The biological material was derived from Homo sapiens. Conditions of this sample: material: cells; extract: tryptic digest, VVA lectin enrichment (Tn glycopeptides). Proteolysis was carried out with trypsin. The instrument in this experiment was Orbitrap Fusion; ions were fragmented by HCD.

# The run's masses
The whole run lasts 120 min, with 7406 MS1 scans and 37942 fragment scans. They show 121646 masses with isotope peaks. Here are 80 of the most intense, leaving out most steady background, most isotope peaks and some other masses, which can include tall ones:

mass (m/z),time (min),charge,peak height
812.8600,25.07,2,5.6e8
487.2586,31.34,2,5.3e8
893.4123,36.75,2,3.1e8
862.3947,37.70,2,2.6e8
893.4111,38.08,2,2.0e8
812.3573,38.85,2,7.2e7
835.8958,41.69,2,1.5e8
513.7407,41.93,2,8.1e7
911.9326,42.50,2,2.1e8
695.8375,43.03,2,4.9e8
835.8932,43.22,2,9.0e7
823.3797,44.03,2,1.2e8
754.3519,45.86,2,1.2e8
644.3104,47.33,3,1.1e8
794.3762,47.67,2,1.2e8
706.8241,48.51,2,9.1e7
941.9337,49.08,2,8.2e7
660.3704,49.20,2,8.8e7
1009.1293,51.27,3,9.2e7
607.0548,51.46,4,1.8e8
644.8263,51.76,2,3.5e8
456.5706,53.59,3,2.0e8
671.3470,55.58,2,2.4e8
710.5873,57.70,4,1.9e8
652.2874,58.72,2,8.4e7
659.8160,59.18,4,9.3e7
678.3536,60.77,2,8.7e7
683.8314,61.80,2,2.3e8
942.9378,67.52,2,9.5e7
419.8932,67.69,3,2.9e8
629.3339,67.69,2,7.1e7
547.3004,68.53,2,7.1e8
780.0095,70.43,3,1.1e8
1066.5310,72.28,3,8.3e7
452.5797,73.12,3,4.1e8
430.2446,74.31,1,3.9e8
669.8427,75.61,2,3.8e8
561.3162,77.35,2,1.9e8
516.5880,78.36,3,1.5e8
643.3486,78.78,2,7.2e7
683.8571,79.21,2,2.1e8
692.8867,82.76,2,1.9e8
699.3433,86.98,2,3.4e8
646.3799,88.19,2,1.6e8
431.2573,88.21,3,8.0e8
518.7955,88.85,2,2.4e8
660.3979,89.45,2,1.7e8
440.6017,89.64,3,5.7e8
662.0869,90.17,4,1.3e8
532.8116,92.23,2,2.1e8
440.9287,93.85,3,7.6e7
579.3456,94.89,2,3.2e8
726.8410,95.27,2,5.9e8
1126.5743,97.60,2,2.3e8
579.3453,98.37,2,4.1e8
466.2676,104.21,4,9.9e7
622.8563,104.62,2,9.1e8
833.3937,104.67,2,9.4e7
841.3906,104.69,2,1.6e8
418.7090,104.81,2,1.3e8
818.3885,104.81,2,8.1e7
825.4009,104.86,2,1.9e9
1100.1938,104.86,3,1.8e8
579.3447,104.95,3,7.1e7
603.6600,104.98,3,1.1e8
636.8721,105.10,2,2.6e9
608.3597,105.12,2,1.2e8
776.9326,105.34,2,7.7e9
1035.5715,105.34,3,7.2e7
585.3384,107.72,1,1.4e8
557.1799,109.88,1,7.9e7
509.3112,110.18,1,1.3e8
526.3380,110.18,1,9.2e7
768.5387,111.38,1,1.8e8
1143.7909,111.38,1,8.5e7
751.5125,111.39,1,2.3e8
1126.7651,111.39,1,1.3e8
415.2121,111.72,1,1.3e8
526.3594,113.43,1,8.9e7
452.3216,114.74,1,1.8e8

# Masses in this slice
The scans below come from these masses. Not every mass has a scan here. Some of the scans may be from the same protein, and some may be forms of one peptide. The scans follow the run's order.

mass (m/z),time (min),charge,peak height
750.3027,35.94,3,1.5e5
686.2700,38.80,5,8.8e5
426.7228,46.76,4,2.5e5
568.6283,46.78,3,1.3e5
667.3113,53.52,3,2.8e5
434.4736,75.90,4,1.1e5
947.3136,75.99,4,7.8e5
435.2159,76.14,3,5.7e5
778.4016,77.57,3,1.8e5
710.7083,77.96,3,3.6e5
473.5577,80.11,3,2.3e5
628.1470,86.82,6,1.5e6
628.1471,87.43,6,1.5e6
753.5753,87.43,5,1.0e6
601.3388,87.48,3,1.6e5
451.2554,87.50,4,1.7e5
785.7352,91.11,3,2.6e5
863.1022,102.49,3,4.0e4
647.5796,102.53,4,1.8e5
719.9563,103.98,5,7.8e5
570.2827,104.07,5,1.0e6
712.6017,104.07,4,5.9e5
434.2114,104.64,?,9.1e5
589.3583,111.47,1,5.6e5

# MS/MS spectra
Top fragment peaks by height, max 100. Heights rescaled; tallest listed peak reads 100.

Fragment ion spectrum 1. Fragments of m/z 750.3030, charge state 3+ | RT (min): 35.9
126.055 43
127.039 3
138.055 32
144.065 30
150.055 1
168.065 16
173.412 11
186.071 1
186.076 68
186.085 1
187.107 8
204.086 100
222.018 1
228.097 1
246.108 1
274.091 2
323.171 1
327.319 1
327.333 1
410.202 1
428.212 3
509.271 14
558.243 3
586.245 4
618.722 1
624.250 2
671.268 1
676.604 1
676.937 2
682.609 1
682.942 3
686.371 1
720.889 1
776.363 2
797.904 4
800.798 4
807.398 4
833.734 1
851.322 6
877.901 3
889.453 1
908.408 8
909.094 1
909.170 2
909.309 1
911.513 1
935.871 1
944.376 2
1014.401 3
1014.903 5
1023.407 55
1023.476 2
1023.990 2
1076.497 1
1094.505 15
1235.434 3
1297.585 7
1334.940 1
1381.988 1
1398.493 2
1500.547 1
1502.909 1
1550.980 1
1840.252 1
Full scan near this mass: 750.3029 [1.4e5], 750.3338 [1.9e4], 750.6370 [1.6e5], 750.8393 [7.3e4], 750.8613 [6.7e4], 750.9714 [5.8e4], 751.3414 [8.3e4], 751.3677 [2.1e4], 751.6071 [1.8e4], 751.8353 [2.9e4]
Marked peaks: HexNAc oxonium = 204.09, HexNAc-H2O oxonium = 186.08, Y0^2+ = 1023.41, HexNAc fragment oxonium = 138.06, HexNAc fragment oxonium = 144.07, HexNAc-2H2O oxonium = 168.07, internal SV = 187.11, y_13^2+ = 851.32, y_12^2+ = 800.80, y_4 = 558.24, Y0^3+ 13C = 682.94, y_9 = 1235.43, b_5-H2O = 428.21, y_15^2+ = 944.38, y_10 = 1398.49, Y0^3+ = 682.61, b_3-H2O = 228.10, b_3 = 246.11
Peptide candidates:
#1 TGSVTTTYC(cam)C(cam)NQDHC(cam)NK with O-linked sugar of composition HexNAc1 (+203.079 Da) (unlocalised) (confidence 90%)

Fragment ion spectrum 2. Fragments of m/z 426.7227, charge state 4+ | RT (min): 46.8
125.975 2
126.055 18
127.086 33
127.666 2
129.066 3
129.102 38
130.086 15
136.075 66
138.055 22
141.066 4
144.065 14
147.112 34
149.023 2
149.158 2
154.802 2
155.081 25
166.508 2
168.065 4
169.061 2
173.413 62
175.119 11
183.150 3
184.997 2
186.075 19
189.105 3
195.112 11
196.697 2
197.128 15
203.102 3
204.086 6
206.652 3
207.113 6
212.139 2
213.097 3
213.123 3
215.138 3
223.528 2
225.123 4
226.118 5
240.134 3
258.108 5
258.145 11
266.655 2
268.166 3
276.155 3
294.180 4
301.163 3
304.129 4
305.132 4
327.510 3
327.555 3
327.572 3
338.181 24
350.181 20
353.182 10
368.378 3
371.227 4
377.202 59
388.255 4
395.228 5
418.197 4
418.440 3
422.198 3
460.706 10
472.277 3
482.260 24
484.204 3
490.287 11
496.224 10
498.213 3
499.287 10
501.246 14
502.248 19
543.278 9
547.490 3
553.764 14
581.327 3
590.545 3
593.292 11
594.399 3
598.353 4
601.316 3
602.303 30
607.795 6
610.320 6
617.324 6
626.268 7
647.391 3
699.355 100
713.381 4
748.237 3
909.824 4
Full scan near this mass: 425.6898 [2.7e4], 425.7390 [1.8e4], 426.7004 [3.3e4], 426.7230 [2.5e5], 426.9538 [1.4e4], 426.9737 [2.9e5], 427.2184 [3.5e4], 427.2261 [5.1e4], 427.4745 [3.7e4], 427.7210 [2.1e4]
Marked peaks: y_3 = 377.20, y_1-H2O = 129.10, y_1 = 147.11, y_5-NH3 = 602.30, b_4-NH3 = 482.26, y_1-NH3 = 130.09, y_9^2+ = 553.76, y_4 = 490.29, y_2-H2O = 258.15, b_4 = 499.29, b_9^2+ = 543.28, b_10^2+ = 607.80, b_6 = 713.38, b_5 = 598.35, b_3 = 371.23, y_4-H2O = 472.28, y_5-H2O = 601.32, b_5-NH3 = 581.33, y_3^2+ = 189.11, y_2 = 276.16, y_5-H2O^2+ = 301.16
Peptide candidates:
#1 KIEQVDKEDEITEK (confidence 99%)

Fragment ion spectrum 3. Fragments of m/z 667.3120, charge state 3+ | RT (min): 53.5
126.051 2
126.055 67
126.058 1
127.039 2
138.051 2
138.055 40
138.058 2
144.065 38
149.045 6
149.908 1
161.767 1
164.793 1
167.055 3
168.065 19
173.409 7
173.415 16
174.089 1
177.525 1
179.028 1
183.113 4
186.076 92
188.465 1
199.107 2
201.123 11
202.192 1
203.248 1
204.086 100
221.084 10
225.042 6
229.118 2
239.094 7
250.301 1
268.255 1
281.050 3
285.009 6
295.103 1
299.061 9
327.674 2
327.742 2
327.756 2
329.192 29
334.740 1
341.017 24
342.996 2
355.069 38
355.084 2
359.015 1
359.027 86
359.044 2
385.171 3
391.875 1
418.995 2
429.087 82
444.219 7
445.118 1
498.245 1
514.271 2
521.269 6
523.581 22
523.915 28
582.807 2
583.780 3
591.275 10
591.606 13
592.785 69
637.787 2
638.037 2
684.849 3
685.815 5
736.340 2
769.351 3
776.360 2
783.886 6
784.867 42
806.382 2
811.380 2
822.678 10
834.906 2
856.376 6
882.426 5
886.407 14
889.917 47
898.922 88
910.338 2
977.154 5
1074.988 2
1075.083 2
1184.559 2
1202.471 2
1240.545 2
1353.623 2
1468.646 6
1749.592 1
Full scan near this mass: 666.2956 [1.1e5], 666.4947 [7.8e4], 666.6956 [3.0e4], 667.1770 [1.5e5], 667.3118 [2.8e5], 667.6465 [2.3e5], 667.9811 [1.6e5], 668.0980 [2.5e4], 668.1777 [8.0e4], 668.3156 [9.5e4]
Marked peaks: HexNAc oxonium = 204.09, HexNAc-H2O oxonium = 186.08, Y0^2+ = 898.92, y_11^2+ = 592.79, y_15^2+ = 784.87, HexNAc fragment oxonium = 138.06, HexNAc fragment oxonium = 144.07, y_3 = 329.19, y_15^3+ 13C = 523.92, y_15^3+ = 523.58, HexNAc-2H2O oxonium = 168.07, a_2 = 201.12, y_4 = 444.22, b_14 = 1468.65, y_13^2+ = 685.82, internal PTAD = 385.17, y_11-H2O^2+ = 583.78, b_8 = 811.38, y_11 = 1184.56, b_13 = 1353.62, internal PT = 199.11, y_14^2+ = 736.34, y_15-NH3^2+ = 776.36, b_2 = 229.12
Peptide candidates:
#1 EVPTADPTGVDRDDGPR + O-linked sugar of composition HexNAc1 (+203.079 Da) (site open) (confidence 90%)

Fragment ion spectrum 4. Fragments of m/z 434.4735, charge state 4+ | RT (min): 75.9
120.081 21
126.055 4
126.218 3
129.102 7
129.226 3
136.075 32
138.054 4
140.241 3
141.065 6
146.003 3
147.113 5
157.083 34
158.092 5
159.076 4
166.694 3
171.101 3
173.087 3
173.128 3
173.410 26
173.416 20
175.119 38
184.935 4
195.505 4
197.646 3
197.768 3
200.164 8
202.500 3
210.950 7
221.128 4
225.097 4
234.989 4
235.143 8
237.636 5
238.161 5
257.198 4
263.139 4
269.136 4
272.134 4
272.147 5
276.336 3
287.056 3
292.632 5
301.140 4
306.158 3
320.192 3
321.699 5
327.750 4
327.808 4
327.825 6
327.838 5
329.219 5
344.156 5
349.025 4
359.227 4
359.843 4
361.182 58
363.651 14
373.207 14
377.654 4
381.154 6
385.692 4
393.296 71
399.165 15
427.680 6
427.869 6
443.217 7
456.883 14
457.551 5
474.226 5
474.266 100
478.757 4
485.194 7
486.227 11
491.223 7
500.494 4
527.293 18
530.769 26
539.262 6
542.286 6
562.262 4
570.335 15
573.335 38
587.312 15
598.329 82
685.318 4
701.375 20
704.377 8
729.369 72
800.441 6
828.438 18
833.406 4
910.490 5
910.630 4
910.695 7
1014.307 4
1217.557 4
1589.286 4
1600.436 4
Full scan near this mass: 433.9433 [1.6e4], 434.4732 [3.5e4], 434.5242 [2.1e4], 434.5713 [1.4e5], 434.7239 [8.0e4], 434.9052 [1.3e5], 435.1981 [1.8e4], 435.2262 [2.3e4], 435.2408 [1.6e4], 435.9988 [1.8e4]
Marked peaks: Imm-Y = 136.08, y_8^2+ = 530.77, y_9^2+ = 587.31, y_3 = 373.21, a_2 = 235.14, y_1-H2O = 129.10, b_4 = 491.22, y_7^2+ = 474.23, y_1 = 147.11, y_6 = 833.41, b_5 = 562.26, b_2 = 263.14
Peptide candidates:
#1 VYNNALINWHHPEK (confidence 90%)

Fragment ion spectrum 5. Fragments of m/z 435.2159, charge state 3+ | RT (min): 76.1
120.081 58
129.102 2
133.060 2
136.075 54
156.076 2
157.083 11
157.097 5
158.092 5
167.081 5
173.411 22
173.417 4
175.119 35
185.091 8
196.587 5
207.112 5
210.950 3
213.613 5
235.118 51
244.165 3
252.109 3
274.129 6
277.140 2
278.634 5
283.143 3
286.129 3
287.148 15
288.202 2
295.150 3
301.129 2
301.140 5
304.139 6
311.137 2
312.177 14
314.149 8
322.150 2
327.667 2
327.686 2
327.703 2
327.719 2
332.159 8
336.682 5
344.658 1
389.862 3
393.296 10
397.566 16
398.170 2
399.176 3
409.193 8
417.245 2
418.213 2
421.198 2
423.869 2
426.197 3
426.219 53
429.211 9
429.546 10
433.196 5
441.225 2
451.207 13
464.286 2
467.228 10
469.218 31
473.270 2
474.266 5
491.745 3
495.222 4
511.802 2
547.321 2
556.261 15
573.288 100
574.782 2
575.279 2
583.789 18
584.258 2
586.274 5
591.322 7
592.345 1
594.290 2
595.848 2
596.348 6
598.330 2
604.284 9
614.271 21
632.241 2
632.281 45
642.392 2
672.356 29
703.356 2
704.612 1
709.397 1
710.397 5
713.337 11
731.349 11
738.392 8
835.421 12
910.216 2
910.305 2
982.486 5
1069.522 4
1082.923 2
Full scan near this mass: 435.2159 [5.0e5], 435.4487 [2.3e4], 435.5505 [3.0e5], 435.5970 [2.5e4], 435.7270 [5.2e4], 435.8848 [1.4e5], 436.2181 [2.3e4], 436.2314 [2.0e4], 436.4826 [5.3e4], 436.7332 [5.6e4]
Marked peaks: y_4 = 573.29, Imm-F = 120.08, Imm-Y = 136.08, y_3 = 426.22, b_2 = 235.12, b_5 = 632.28, y_1 = 175.12, b_4 = 469.22, y_5 = 672.36, b_5-H2O = 614.27, y_9^2+ = 583.79, y_4^2+ = 287.15, y_4-NH3 = 556.26, y_2 = 312.18, b_4-H2O = 451.21, y_6 = 835.42, b_6 = 731.35, b_6-H2O = 713.34, prec-H2O^3+ 13C = 429.55, a_5 = 604.28, prec-H2O^3+ = 429.21, internal PSF = 332.16, y_3-NH3 = 409.19, internal PS = 185.09, internal PSF-H2O = 314.15, b_3-H2O = 304.14, y_1-NH3 = 158.09, y_5^2+ = 336.68, y_7 = 982.49, y_4-NH3^2+ = 278.63, internal PS-CO = 157.10, y_3^2+ = 213.61, internal PS-H2O = 167.08, internal PSFY = 495.22, y_8 = 1069.52, internal FNH = 399.18, y_2-NH3 = 295.15, internal NH = 252.11, internal FY-CO = 283.14, y_7^2+ = 491.75, y_9-NH3^2+ = 575.28, b_3 = 322.15, internal PSFYV = 594.29, a_6 = 703.36, internal SFY = 398.17, a_4 = 441.23, y_9-H2O^2+ = 574.78, y_6^2+ = 418.21, internal FY = 311.14
Peptide candidates:
#1 HPSFYVFNHR (confidence 99%)

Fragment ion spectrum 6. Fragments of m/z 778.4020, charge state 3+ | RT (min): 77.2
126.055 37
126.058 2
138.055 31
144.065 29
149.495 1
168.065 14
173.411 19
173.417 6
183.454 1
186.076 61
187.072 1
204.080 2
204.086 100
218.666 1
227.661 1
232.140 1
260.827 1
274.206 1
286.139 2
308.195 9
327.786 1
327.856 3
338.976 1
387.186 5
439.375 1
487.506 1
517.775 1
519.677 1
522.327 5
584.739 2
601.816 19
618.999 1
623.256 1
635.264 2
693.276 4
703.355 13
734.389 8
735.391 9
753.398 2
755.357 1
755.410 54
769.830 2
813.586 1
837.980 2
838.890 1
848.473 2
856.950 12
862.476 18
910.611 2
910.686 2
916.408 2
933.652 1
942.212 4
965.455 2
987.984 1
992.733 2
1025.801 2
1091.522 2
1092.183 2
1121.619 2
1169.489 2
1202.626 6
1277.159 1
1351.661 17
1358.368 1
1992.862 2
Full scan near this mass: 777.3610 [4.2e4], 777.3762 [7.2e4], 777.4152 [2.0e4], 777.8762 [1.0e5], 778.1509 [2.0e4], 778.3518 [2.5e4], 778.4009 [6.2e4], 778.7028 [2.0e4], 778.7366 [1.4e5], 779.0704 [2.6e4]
Marked peaks: none made
Peptide candidates: none found

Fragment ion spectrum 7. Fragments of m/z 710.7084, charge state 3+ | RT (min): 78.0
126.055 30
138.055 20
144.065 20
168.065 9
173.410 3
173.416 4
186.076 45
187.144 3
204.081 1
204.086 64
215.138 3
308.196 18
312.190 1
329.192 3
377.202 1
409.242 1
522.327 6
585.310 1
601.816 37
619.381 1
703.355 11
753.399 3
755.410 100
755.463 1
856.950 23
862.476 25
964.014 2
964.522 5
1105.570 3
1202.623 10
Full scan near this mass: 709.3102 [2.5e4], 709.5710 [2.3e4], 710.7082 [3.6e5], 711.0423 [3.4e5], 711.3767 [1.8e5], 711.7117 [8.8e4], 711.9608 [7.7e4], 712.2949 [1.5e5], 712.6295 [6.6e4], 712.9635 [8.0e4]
Marked peaks: y_15^2+ = 755.41, HexNAc oxonium = 204.09, HexNAc-H2O oxonium = 186.08, y_12^2+ = 601.82, Y0^2+ = 862.48, HexNAc fragment oxonium = 144.07, HexNAc fragment oxonium = 138.06, internal LPP = 308.20, y_12 = 1202.62, HexNAc-2H2O oxonium = 168.07, b_5 = 522.33, Y1^2+ 13C = 964.52, y_7 = 753.40, y_3 = 329.19, a_2 = 187.14, y_11 = 1105.57, b_2 = 215.14, Y1^2+ = 964.01, b_4 = 409.24, y_7^2+ = 377.20, b_6 = 619.38, y_5 = 585.31, b_3 = 312.19
Peptide candidates:
#1 TLPPLPPGPTPAQQPGR + O-linked sugar of composition HexNAc2 (+406.159 Da) (site open) (confidence 90%)

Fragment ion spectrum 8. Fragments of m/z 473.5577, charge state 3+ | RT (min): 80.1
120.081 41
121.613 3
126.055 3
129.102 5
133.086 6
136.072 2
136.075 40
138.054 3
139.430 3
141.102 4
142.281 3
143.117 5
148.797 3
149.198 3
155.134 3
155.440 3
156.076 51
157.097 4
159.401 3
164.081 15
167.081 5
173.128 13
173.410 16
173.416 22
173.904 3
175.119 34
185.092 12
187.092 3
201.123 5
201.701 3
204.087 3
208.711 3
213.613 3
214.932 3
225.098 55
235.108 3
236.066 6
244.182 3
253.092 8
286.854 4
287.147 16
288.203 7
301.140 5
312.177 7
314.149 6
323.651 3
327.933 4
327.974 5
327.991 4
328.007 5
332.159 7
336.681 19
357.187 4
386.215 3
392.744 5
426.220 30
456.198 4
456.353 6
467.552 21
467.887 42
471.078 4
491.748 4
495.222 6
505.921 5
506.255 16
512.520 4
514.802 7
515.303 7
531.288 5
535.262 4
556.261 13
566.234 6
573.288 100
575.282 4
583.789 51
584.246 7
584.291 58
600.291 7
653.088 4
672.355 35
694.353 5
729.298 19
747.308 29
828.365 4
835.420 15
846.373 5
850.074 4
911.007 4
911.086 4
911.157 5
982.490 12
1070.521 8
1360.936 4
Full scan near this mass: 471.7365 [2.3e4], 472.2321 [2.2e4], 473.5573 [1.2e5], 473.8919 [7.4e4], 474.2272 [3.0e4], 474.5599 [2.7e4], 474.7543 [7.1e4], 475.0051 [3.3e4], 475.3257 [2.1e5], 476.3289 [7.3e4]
Relative to scan 5, the neutral mass is about 115.03 Da heavier. Shared peaks include scan 5's y_4, y_4^2+, y_5, y_5^2+, y_6, y_7, y_7^2+ and y_9^2+. Moved by the same mass: that scan's b_4 to 584.25 (b_5 here), b_5 to 747.31 (b_6 here), b_6 to 846.37 (b_7 here).
Marked peaks: y_4 = 573.29, y_9^2+ 13C = 584.29, a_2 = 225.10, y_9^2+ = 583.79, Imm-F = 120.08, Imm-Y = 136.08, y_5 = 672.36, y_1 = 175.12, y_3 = 426.22, b_6 = 747.31, prec-H2O^3+ = 467.55, b_6-H2O = 729.30, y_5^2+ = 336.68, y_4^2+ = 287.15, y_6 = 835.42, y_4-NH3 = 556.26, y_7 = 982.49, internal PS = 185.09, b_2 = 253.09, y_2 = 312.18, internal PSF = 332.16, b_5 = 584.25, b_5-H2O = 566.23, internal PSFY = 495.22, internal PSF-H2O = 314.15, b_2-NH3 = 236.07, internal PS-H2O = 167.08, b_7 = 846.37, y_7^2+ = 491.75, y_8^2+ = 535.26, internal PS-CO = 157.10, b_7-H2O = 828.37, y_3^2+ = 213.61, internal SF = 235.11
Peptide candidates:
#1 N(deam)HPSFYVFNHR (confidence 99%)

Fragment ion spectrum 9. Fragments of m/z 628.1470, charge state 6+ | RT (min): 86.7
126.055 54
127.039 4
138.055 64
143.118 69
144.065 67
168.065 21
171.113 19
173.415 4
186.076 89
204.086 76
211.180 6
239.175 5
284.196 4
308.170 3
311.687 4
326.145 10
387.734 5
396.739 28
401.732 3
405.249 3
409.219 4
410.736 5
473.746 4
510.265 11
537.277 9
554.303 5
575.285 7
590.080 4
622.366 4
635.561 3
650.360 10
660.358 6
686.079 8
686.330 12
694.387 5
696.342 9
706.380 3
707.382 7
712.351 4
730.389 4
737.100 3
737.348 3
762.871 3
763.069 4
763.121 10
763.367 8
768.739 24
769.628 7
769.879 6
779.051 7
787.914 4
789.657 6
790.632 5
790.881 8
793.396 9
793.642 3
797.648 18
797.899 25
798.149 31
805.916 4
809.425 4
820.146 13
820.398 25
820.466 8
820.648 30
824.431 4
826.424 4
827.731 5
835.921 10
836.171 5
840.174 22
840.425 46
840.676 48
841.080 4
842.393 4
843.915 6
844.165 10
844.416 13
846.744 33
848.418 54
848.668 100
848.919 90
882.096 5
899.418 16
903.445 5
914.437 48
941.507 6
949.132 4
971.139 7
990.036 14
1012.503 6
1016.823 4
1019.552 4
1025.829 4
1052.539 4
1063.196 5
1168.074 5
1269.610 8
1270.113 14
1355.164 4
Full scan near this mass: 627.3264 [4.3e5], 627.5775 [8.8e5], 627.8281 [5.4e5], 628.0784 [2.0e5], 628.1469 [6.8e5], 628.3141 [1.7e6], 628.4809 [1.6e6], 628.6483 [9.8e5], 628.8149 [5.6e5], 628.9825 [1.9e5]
Marked peaks: none made
Peptide candidates: no peptide assigned

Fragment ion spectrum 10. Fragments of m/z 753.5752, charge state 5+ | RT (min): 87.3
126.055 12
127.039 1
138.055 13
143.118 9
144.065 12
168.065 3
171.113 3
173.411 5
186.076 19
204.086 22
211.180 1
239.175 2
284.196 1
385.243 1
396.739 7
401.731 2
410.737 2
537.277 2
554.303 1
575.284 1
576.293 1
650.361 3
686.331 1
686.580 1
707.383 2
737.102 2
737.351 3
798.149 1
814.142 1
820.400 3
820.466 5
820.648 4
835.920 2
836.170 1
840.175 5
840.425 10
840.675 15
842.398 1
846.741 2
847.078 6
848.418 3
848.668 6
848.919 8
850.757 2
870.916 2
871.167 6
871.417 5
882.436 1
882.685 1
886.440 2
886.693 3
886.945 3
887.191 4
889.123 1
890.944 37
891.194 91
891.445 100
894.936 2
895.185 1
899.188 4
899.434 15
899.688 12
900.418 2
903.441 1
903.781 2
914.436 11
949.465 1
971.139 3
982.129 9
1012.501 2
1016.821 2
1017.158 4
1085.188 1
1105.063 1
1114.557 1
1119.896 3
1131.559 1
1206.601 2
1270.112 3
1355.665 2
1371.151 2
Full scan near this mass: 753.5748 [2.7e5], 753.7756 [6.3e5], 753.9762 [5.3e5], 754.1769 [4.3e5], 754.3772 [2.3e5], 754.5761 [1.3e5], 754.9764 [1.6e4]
Marked peaks: none made
Peptide candidates: unknown

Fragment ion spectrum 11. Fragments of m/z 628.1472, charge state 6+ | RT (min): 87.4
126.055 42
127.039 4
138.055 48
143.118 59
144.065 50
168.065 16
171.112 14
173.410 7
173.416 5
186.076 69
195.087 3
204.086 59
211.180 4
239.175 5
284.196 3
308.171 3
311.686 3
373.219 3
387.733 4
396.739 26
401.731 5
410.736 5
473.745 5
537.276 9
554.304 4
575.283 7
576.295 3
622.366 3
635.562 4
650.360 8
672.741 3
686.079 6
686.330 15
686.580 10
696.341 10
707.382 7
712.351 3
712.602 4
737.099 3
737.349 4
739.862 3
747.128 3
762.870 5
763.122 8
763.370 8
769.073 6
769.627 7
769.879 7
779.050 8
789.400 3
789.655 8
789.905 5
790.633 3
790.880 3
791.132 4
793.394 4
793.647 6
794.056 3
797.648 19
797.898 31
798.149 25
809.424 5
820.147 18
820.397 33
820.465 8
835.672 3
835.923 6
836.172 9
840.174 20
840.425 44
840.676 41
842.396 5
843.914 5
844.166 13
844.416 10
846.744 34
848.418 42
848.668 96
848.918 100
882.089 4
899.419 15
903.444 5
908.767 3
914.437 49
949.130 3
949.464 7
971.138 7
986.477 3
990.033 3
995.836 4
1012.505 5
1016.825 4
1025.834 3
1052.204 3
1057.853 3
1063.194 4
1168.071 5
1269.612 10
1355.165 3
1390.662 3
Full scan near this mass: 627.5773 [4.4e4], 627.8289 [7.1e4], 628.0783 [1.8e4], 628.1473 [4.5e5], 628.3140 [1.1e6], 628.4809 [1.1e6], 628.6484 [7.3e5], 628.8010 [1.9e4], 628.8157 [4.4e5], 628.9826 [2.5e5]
Marked peaks: none made
Peptide candidates: unidentified

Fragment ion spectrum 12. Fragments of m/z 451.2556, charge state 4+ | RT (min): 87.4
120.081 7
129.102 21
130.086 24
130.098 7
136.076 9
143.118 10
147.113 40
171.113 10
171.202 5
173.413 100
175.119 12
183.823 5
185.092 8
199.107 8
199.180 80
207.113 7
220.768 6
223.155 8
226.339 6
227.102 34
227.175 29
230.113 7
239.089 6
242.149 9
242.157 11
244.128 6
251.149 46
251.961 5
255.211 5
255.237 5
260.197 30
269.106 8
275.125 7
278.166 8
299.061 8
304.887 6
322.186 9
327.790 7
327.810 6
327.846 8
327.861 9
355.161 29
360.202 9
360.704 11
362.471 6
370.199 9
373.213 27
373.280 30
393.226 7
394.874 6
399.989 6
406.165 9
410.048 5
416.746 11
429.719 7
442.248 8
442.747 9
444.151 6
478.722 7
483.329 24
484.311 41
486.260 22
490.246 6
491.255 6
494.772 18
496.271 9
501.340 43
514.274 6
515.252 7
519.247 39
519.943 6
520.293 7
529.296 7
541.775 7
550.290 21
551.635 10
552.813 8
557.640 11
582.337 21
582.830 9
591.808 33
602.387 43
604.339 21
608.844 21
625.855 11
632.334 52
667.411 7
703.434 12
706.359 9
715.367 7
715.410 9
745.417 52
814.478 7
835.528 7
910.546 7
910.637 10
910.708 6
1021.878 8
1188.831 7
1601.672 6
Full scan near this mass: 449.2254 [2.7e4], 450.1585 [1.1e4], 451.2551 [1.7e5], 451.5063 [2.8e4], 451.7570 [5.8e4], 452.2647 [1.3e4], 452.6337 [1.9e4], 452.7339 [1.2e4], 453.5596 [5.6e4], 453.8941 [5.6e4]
Marked peaks: a_2 = 199.18, b_6 = 745.42, b_5 = 632.33, internal HI = 251.15, y_4 = 501.34, y_5 = 602.39, y_4-NH3 = 484.31, y_1 = 147.11, internal LMHH = 519.25, internal PE = 227.10, b_10-H2O^2+ = 591.81, y_3 = 373.28, y_2 = 260.20, internal PEQ = 355.16, b_2 = 227.18, b_6^2+ = 373.21, y_1-NH3 = 130.09, y_4-H2O = 483.33, b_8^2+ = 486.26, b_9^2+ = 550.29, a_5 = 604.34, y_1-H2O = 129.10, y_6 = 703.43, internal MHH = 406.17, b_12-H2O^2+ = 706.36, internal QL = 242.15, internal MH = 269.11, internal HI-CO = 223.16, internal PE-CO = 199.11, internal HH = 275.13, b_12^2+ = 715.37, internal QT = 230.11, y_9^2+ = 529.30, b_9-NH3^2+ = 541.78, y_9-H2O^2+ = 520.29
Peptide candidates:
#1 ILMHHIPEQTTQLLK (confidence 99%)

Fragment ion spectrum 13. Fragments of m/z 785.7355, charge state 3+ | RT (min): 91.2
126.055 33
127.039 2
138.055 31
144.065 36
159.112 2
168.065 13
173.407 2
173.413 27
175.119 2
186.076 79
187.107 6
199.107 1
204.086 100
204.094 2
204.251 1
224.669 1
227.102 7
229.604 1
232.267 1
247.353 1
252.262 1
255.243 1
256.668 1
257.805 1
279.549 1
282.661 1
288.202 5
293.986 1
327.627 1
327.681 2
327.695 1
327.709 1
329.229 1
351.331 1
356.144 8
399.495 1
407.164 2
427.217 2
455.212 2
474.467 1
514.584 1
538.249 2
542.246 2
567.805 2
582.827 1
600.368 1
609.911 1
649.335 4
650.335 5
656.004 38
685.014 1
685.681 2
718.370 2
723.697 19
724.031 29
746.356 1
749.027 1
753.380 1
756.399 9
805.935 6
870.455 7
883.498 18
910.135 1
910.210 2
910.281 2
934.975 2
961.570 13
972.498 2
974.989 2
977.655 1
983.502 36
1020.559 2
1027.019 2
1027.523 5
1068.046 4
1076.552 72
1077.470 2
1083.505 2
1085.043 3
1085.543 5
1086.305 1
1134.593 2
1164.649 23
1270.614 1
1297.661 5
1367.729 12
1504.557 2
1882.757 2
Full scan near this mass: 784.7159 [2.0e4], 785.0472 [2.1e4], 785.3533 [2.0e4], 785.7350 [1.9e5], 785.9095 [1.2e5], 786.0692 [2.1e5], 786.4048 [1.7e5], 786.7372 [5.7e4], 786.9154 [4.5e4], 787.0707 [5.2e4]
Marked peaks: HexNAc oxonium = 204.09, HexNAc-H2O oxonium = 186.08, Y0^2+ = 1076.55, y_17^3+ = 656.00, HexNAc fragment oxonium = 144.07, y_17^2+ = 983.50, HexNAc fragment oxonium = 138.06, y_8 = 883.50, HexNAc-2H2O oxonium = 168.07, y_13^2+ = 756.40, internal PEE = 356.14, internal PE = 227.10, y_15^2+ = 870.46, b_2 = 187.11, y_14^2+ = 805.94, y_11 = 1297.66, y_2 = 288.20, y_11^2+ = 649.34, y_17-NH3^2+ = 974.99, y_10 = 1134.59, y_9 = 1020.56, b_5 = 542.25, a_2 = 159.11, internal PEEV = 455.21, y_1 = 175.12, y_18^2+ = 1027.02, y_16^2+ = 934.98, y_10^2+ = 567.81, y_18^3+ = 685.01, internal PE-CO = 199.11
Peptide candidates:
#1 VSPEEVTIYNHPGIQAELR with O-linked sugar of composition HexNAc1 (+203.079 Da) (unlocalised) (confidence 90%)

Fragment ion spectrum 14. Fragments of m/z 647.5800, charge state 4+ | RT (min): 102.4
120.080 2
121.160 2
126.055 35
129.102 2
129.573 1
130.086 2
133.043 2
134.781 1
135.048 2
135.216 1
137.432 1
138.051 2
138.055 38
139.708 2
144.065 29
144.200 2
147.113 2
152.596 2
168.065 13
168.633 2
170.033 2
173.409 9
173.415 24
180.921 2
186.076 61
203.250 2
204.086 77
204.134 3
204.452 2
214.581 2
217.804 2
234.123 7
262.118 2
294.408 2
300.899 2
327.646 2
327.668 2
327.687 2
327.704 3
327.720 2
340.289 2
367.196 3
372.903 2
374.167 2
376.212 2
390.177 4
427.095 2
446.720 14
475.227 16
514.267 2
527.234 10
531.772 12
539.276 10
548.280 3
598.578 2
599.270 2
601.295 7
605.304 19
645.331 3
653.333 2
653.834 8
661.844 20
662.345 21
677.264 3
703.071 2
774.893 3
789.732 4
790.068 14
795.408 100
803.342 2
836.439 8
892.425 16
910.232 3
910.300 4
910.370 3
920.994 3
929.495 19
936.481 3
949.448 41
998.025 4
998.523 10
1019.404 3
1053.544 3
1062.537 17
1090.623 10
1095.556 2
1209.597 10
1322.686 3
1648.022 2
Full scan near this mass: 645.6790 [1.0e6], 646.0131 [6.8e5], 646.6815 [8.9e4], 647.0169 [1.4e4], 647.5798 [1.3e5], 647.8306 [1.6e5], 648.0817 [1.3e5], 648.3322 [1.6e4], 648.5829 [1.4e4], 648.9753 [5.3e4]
Marked peaks: Y0^3+ = 795.41, HexNAc oxonium = 204.09, HexNAc-H2O oxonium = 186.08, y_9 = 949.45, HexNAc fragment oxonium = 138.06, HexNAc fragment oxonium = 144.07, b_12^2+ 13C = 662.35, b_12^2+ = 661.84, y_18^2+ = 929.50, b_11^2+ = 605.30, y_10 = 1062.54, y_9^2+ = 475.23, y_8 = 892.43, y_8^2+ = 446.72, HexNAc-2H2O oxonium = 168.07, y_10^2+ = 531.77, b_4 = 527.23, y_19^2+ 13C = 998.52, b_11 = 1209.60, b_10-H2O^2+ = 539.28, b_7 = 836.44, a_2 = 234.12, y_5 = 601.30, y_19^2+ = 998.03, b_3 = 390.18, y_3 = 367.20, y_15^2+ = 774.89, b_12 = 1322.69, y_2 = 204.13, y_18-NH3^2+ = 920.99, y_20-NH3^2+ = 1053.54, b_10^2+ = 548.28, y_12^2+ = 645.33, y_1-NH3 = 130.09, b_12-NH3^2+ = 653.33, internal STAN = 374.17, y_4 = 514.27, b_10 = 1095.56, b_2 = 262.12, Imm-F = 120.08, y_1 = 147.11, y_1-H2O = 129.10
Peptide candidates:
#1 NFQHPLVSTANLIGPGHSFYGK with O-linked sugar of composition HexNAc1 (+203.079 Da) (unlocalised) (confidence 90%)

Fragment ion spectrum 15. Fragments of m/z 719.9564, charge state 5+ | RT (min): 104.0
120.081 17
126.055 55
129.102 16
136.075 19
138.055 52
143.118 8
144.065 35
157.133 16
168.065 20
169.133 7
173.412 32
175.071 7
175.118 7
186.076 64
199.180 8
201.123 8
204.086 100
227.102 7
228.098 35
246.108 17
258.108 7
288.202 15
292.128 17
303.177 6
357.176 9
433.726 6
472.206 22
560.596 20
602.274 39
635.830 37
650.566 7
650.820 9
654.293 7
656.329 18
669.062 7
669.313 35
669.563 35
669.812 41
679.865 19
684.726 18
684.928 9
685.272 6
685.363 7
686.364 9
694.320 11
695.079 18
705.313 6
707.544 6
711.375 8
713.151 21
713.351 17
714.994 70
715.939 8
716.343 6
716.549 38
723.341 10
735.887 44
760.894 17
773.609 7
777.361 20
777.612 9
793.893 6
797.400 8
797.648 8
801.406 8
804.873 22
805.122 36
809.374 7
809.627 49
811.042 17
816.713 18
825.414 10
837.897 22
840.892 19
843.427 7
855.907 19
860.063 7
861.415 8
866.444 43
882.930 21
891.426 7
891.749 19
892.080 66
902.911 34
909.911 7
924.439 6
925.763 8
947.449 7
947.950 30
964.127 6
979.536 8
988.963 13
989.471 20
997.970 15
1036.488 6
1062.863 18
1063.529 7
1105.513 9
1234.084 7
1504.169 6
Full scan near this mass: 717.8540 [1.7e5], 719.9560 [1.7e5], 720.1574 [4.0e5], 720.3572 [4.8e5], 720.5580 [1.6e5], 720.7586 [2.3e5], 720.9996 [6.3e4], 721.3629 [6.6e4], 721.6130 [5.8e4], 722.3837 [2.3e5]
Marked peaks: y_12^2+ = 735.89, y_7 = 866.44, prec-NH3^5+ = 716.55, y_10^2+ = 635.83, b_16^2+ = 882.93, b_18-H2O^2+ 13C = 989.47, Imm-Y = 136.08, b_14^2+ = 760.89, b_18^2+ = 997.97, b_18-H2O^2+ = 988.96, b_15^2+ = 825.41, b_20-NH3^2+ = 1105.51, y_8 = 979.54, a_2 = 143.12, y_13^2+ = 801.41, y_1 = 175.12, y_11^2+ = 685.36, b_17^2+ = 947.45, y_2 = 303.18, y_7^2+ = 433.73
Peptide candidates:
#1 GIELAVRPHSAPEYEDETMTVYQIPIHSEQR (confidence 90%)

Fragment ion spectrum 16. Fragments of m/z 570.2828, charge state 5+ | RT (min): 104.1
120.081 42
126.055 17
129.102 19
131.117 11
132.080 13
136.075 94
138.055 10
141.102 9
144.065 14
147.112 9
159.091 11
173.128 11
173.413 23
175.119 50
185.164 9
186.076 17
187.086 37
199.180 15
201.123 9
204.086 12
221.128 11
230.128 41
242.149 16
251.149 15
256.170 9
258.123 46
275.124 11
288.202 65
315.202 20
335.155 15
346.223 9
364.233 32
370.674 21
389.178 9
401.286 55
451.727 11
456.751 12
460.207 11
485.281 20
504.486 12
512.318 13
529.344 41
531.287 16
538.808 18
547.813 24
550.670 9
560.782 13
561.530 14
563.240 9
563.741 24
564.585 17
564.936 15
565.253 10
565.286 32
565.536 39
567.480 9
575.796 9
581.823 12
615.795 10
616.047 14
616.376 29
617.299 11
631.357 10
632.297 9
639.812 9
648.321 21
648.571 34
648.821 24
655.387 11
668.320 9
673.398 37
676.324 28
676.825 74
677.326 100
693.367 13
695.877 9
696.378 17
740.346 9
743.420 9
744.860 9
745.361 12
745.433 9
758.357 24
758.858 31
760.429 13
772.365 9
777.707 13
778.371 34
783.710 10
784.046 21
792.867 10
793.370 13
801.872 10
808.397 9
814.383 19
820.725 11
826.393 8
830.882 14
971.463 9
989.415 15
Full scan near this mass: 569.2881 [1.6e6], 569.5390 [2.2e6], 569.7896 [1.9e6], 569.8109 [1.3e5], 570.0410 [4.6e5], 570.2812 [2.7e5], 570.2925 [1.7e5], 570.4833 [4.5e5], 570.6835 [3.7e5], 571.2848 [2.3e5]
Marked peaks: Imm-Y = 136.08, b_2 = 258.12, a_2 = 230.13, b_18^3+ = 758.36, y_19^3+ 13C = 784.05, y_3 = 315.20, y_1-H2O = 129.10, y_10^2+ = 581.82, y_8^2+ = 456.75, Imm-W = 159.09, y_19^3+ = 783.71, y_11^2+ = 631.36, y_12^2+ = 695.88, y_2-NH3 = 201.12, y_1 = 147.11, y_20^3+ = 826.39
Peptide candidates:
#1 AWLQQYHNQC(cam)QEVLHHISM(ox)IPAK (confidence 90%)

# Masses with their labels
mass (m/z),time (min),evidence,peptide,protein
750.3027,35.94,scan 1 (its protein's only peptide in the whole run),TGSVTTTYC(cam)C(cam)NQDHC(cam)NK + O-linked sugar of composition HexNAc1 (+203.079 Da) (site open),TGFBR1 (rests on one peptide)
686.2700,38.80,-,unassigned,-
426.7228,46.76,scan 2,KIEQVDKEDEITEK,NOP58
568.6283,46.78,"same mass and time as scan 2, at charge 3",KIEQVDKEDEITEK,NOP58
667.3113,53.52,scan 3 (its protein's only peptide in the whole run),EVPTADPTGVDRDDGPR with O-linked sugar of composition HexNAc1 (+203.079 Da) (unlocalised),LRATD2 (rests on one peptide)
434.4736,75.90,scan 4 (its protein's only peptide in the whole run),VYNNALINWHHPEK,TRIM36 (rests on one peptide)
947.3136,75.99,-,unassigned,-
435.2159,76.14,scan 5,HPSFYVFNHR,MMGT1
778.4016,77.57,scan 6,unassigned,-
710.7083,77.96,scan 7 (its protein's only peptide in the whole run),"TLPPLPPGPTPAQQPGR plus O-linked sugar of composition HexNAc2 (+406.159 Da), site not determined",FAM174A (rests on one peptide)
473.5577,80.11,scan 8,N(deam)HPSFYVFNHR,MMGT1
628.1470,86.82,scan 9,unassigned,-
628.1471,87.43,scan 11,unassigned,-
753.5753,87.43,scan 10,unassigned,-
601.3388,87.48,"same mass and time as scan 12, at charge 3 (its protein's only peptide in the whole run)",ILMHHIPEQTTQLLK,VPS11 (rests on one peptide)
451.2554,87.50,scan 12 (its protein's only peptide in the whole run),ILMHHIPEQTTQLLK,VPS11 (rests on one peptide)
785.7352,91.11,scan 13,VSPEEVTIYNHPGIQAELR with O-linked sugar of composition HexNAc1 (+203.079 Da) (unlocalised),NUP210
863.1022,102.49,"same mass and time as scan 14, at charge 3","NFQHPLVSTANLIGPGHSFYGK plus O-linked sugar of composition HexNAc1 (+203.079 Da), site not determined",ZFHX3
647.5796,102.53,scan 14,NFQHPLVSTANLIGPGHSFYGK with O-linked sugar of composition HexNAc1 (+203.079 Da); the site is not settled,ZFHX3
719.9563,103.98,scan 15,GIELAVRPHSAPEYEDETMTVYQIPIHSEQR,ELAC2
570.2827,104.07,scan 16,AWLQQYHNQC(cam)QEVLHHISM(ox)IPAK,ELAC2
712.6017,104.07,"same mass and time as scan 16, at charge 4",AWLQQYHNQC(cam)QEVLHHISM(ox)IPAK,ELAC2
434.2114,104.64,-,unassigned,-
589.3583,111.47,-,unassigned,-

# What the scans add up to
- Scans 5 and 8: 2 peptides of ER membrane protein complex subunit 5 (MMGT1, Q8N4V1). These scans cover residues 86-96 of its 131 residues.
- Scans 15 and 16: 2 peptides of Zinc phosphodiesterase ELAC protein 2 (ELAC2, Q9BQ52). These scans cover residues 160-190 and 586-608 of its 826 residues.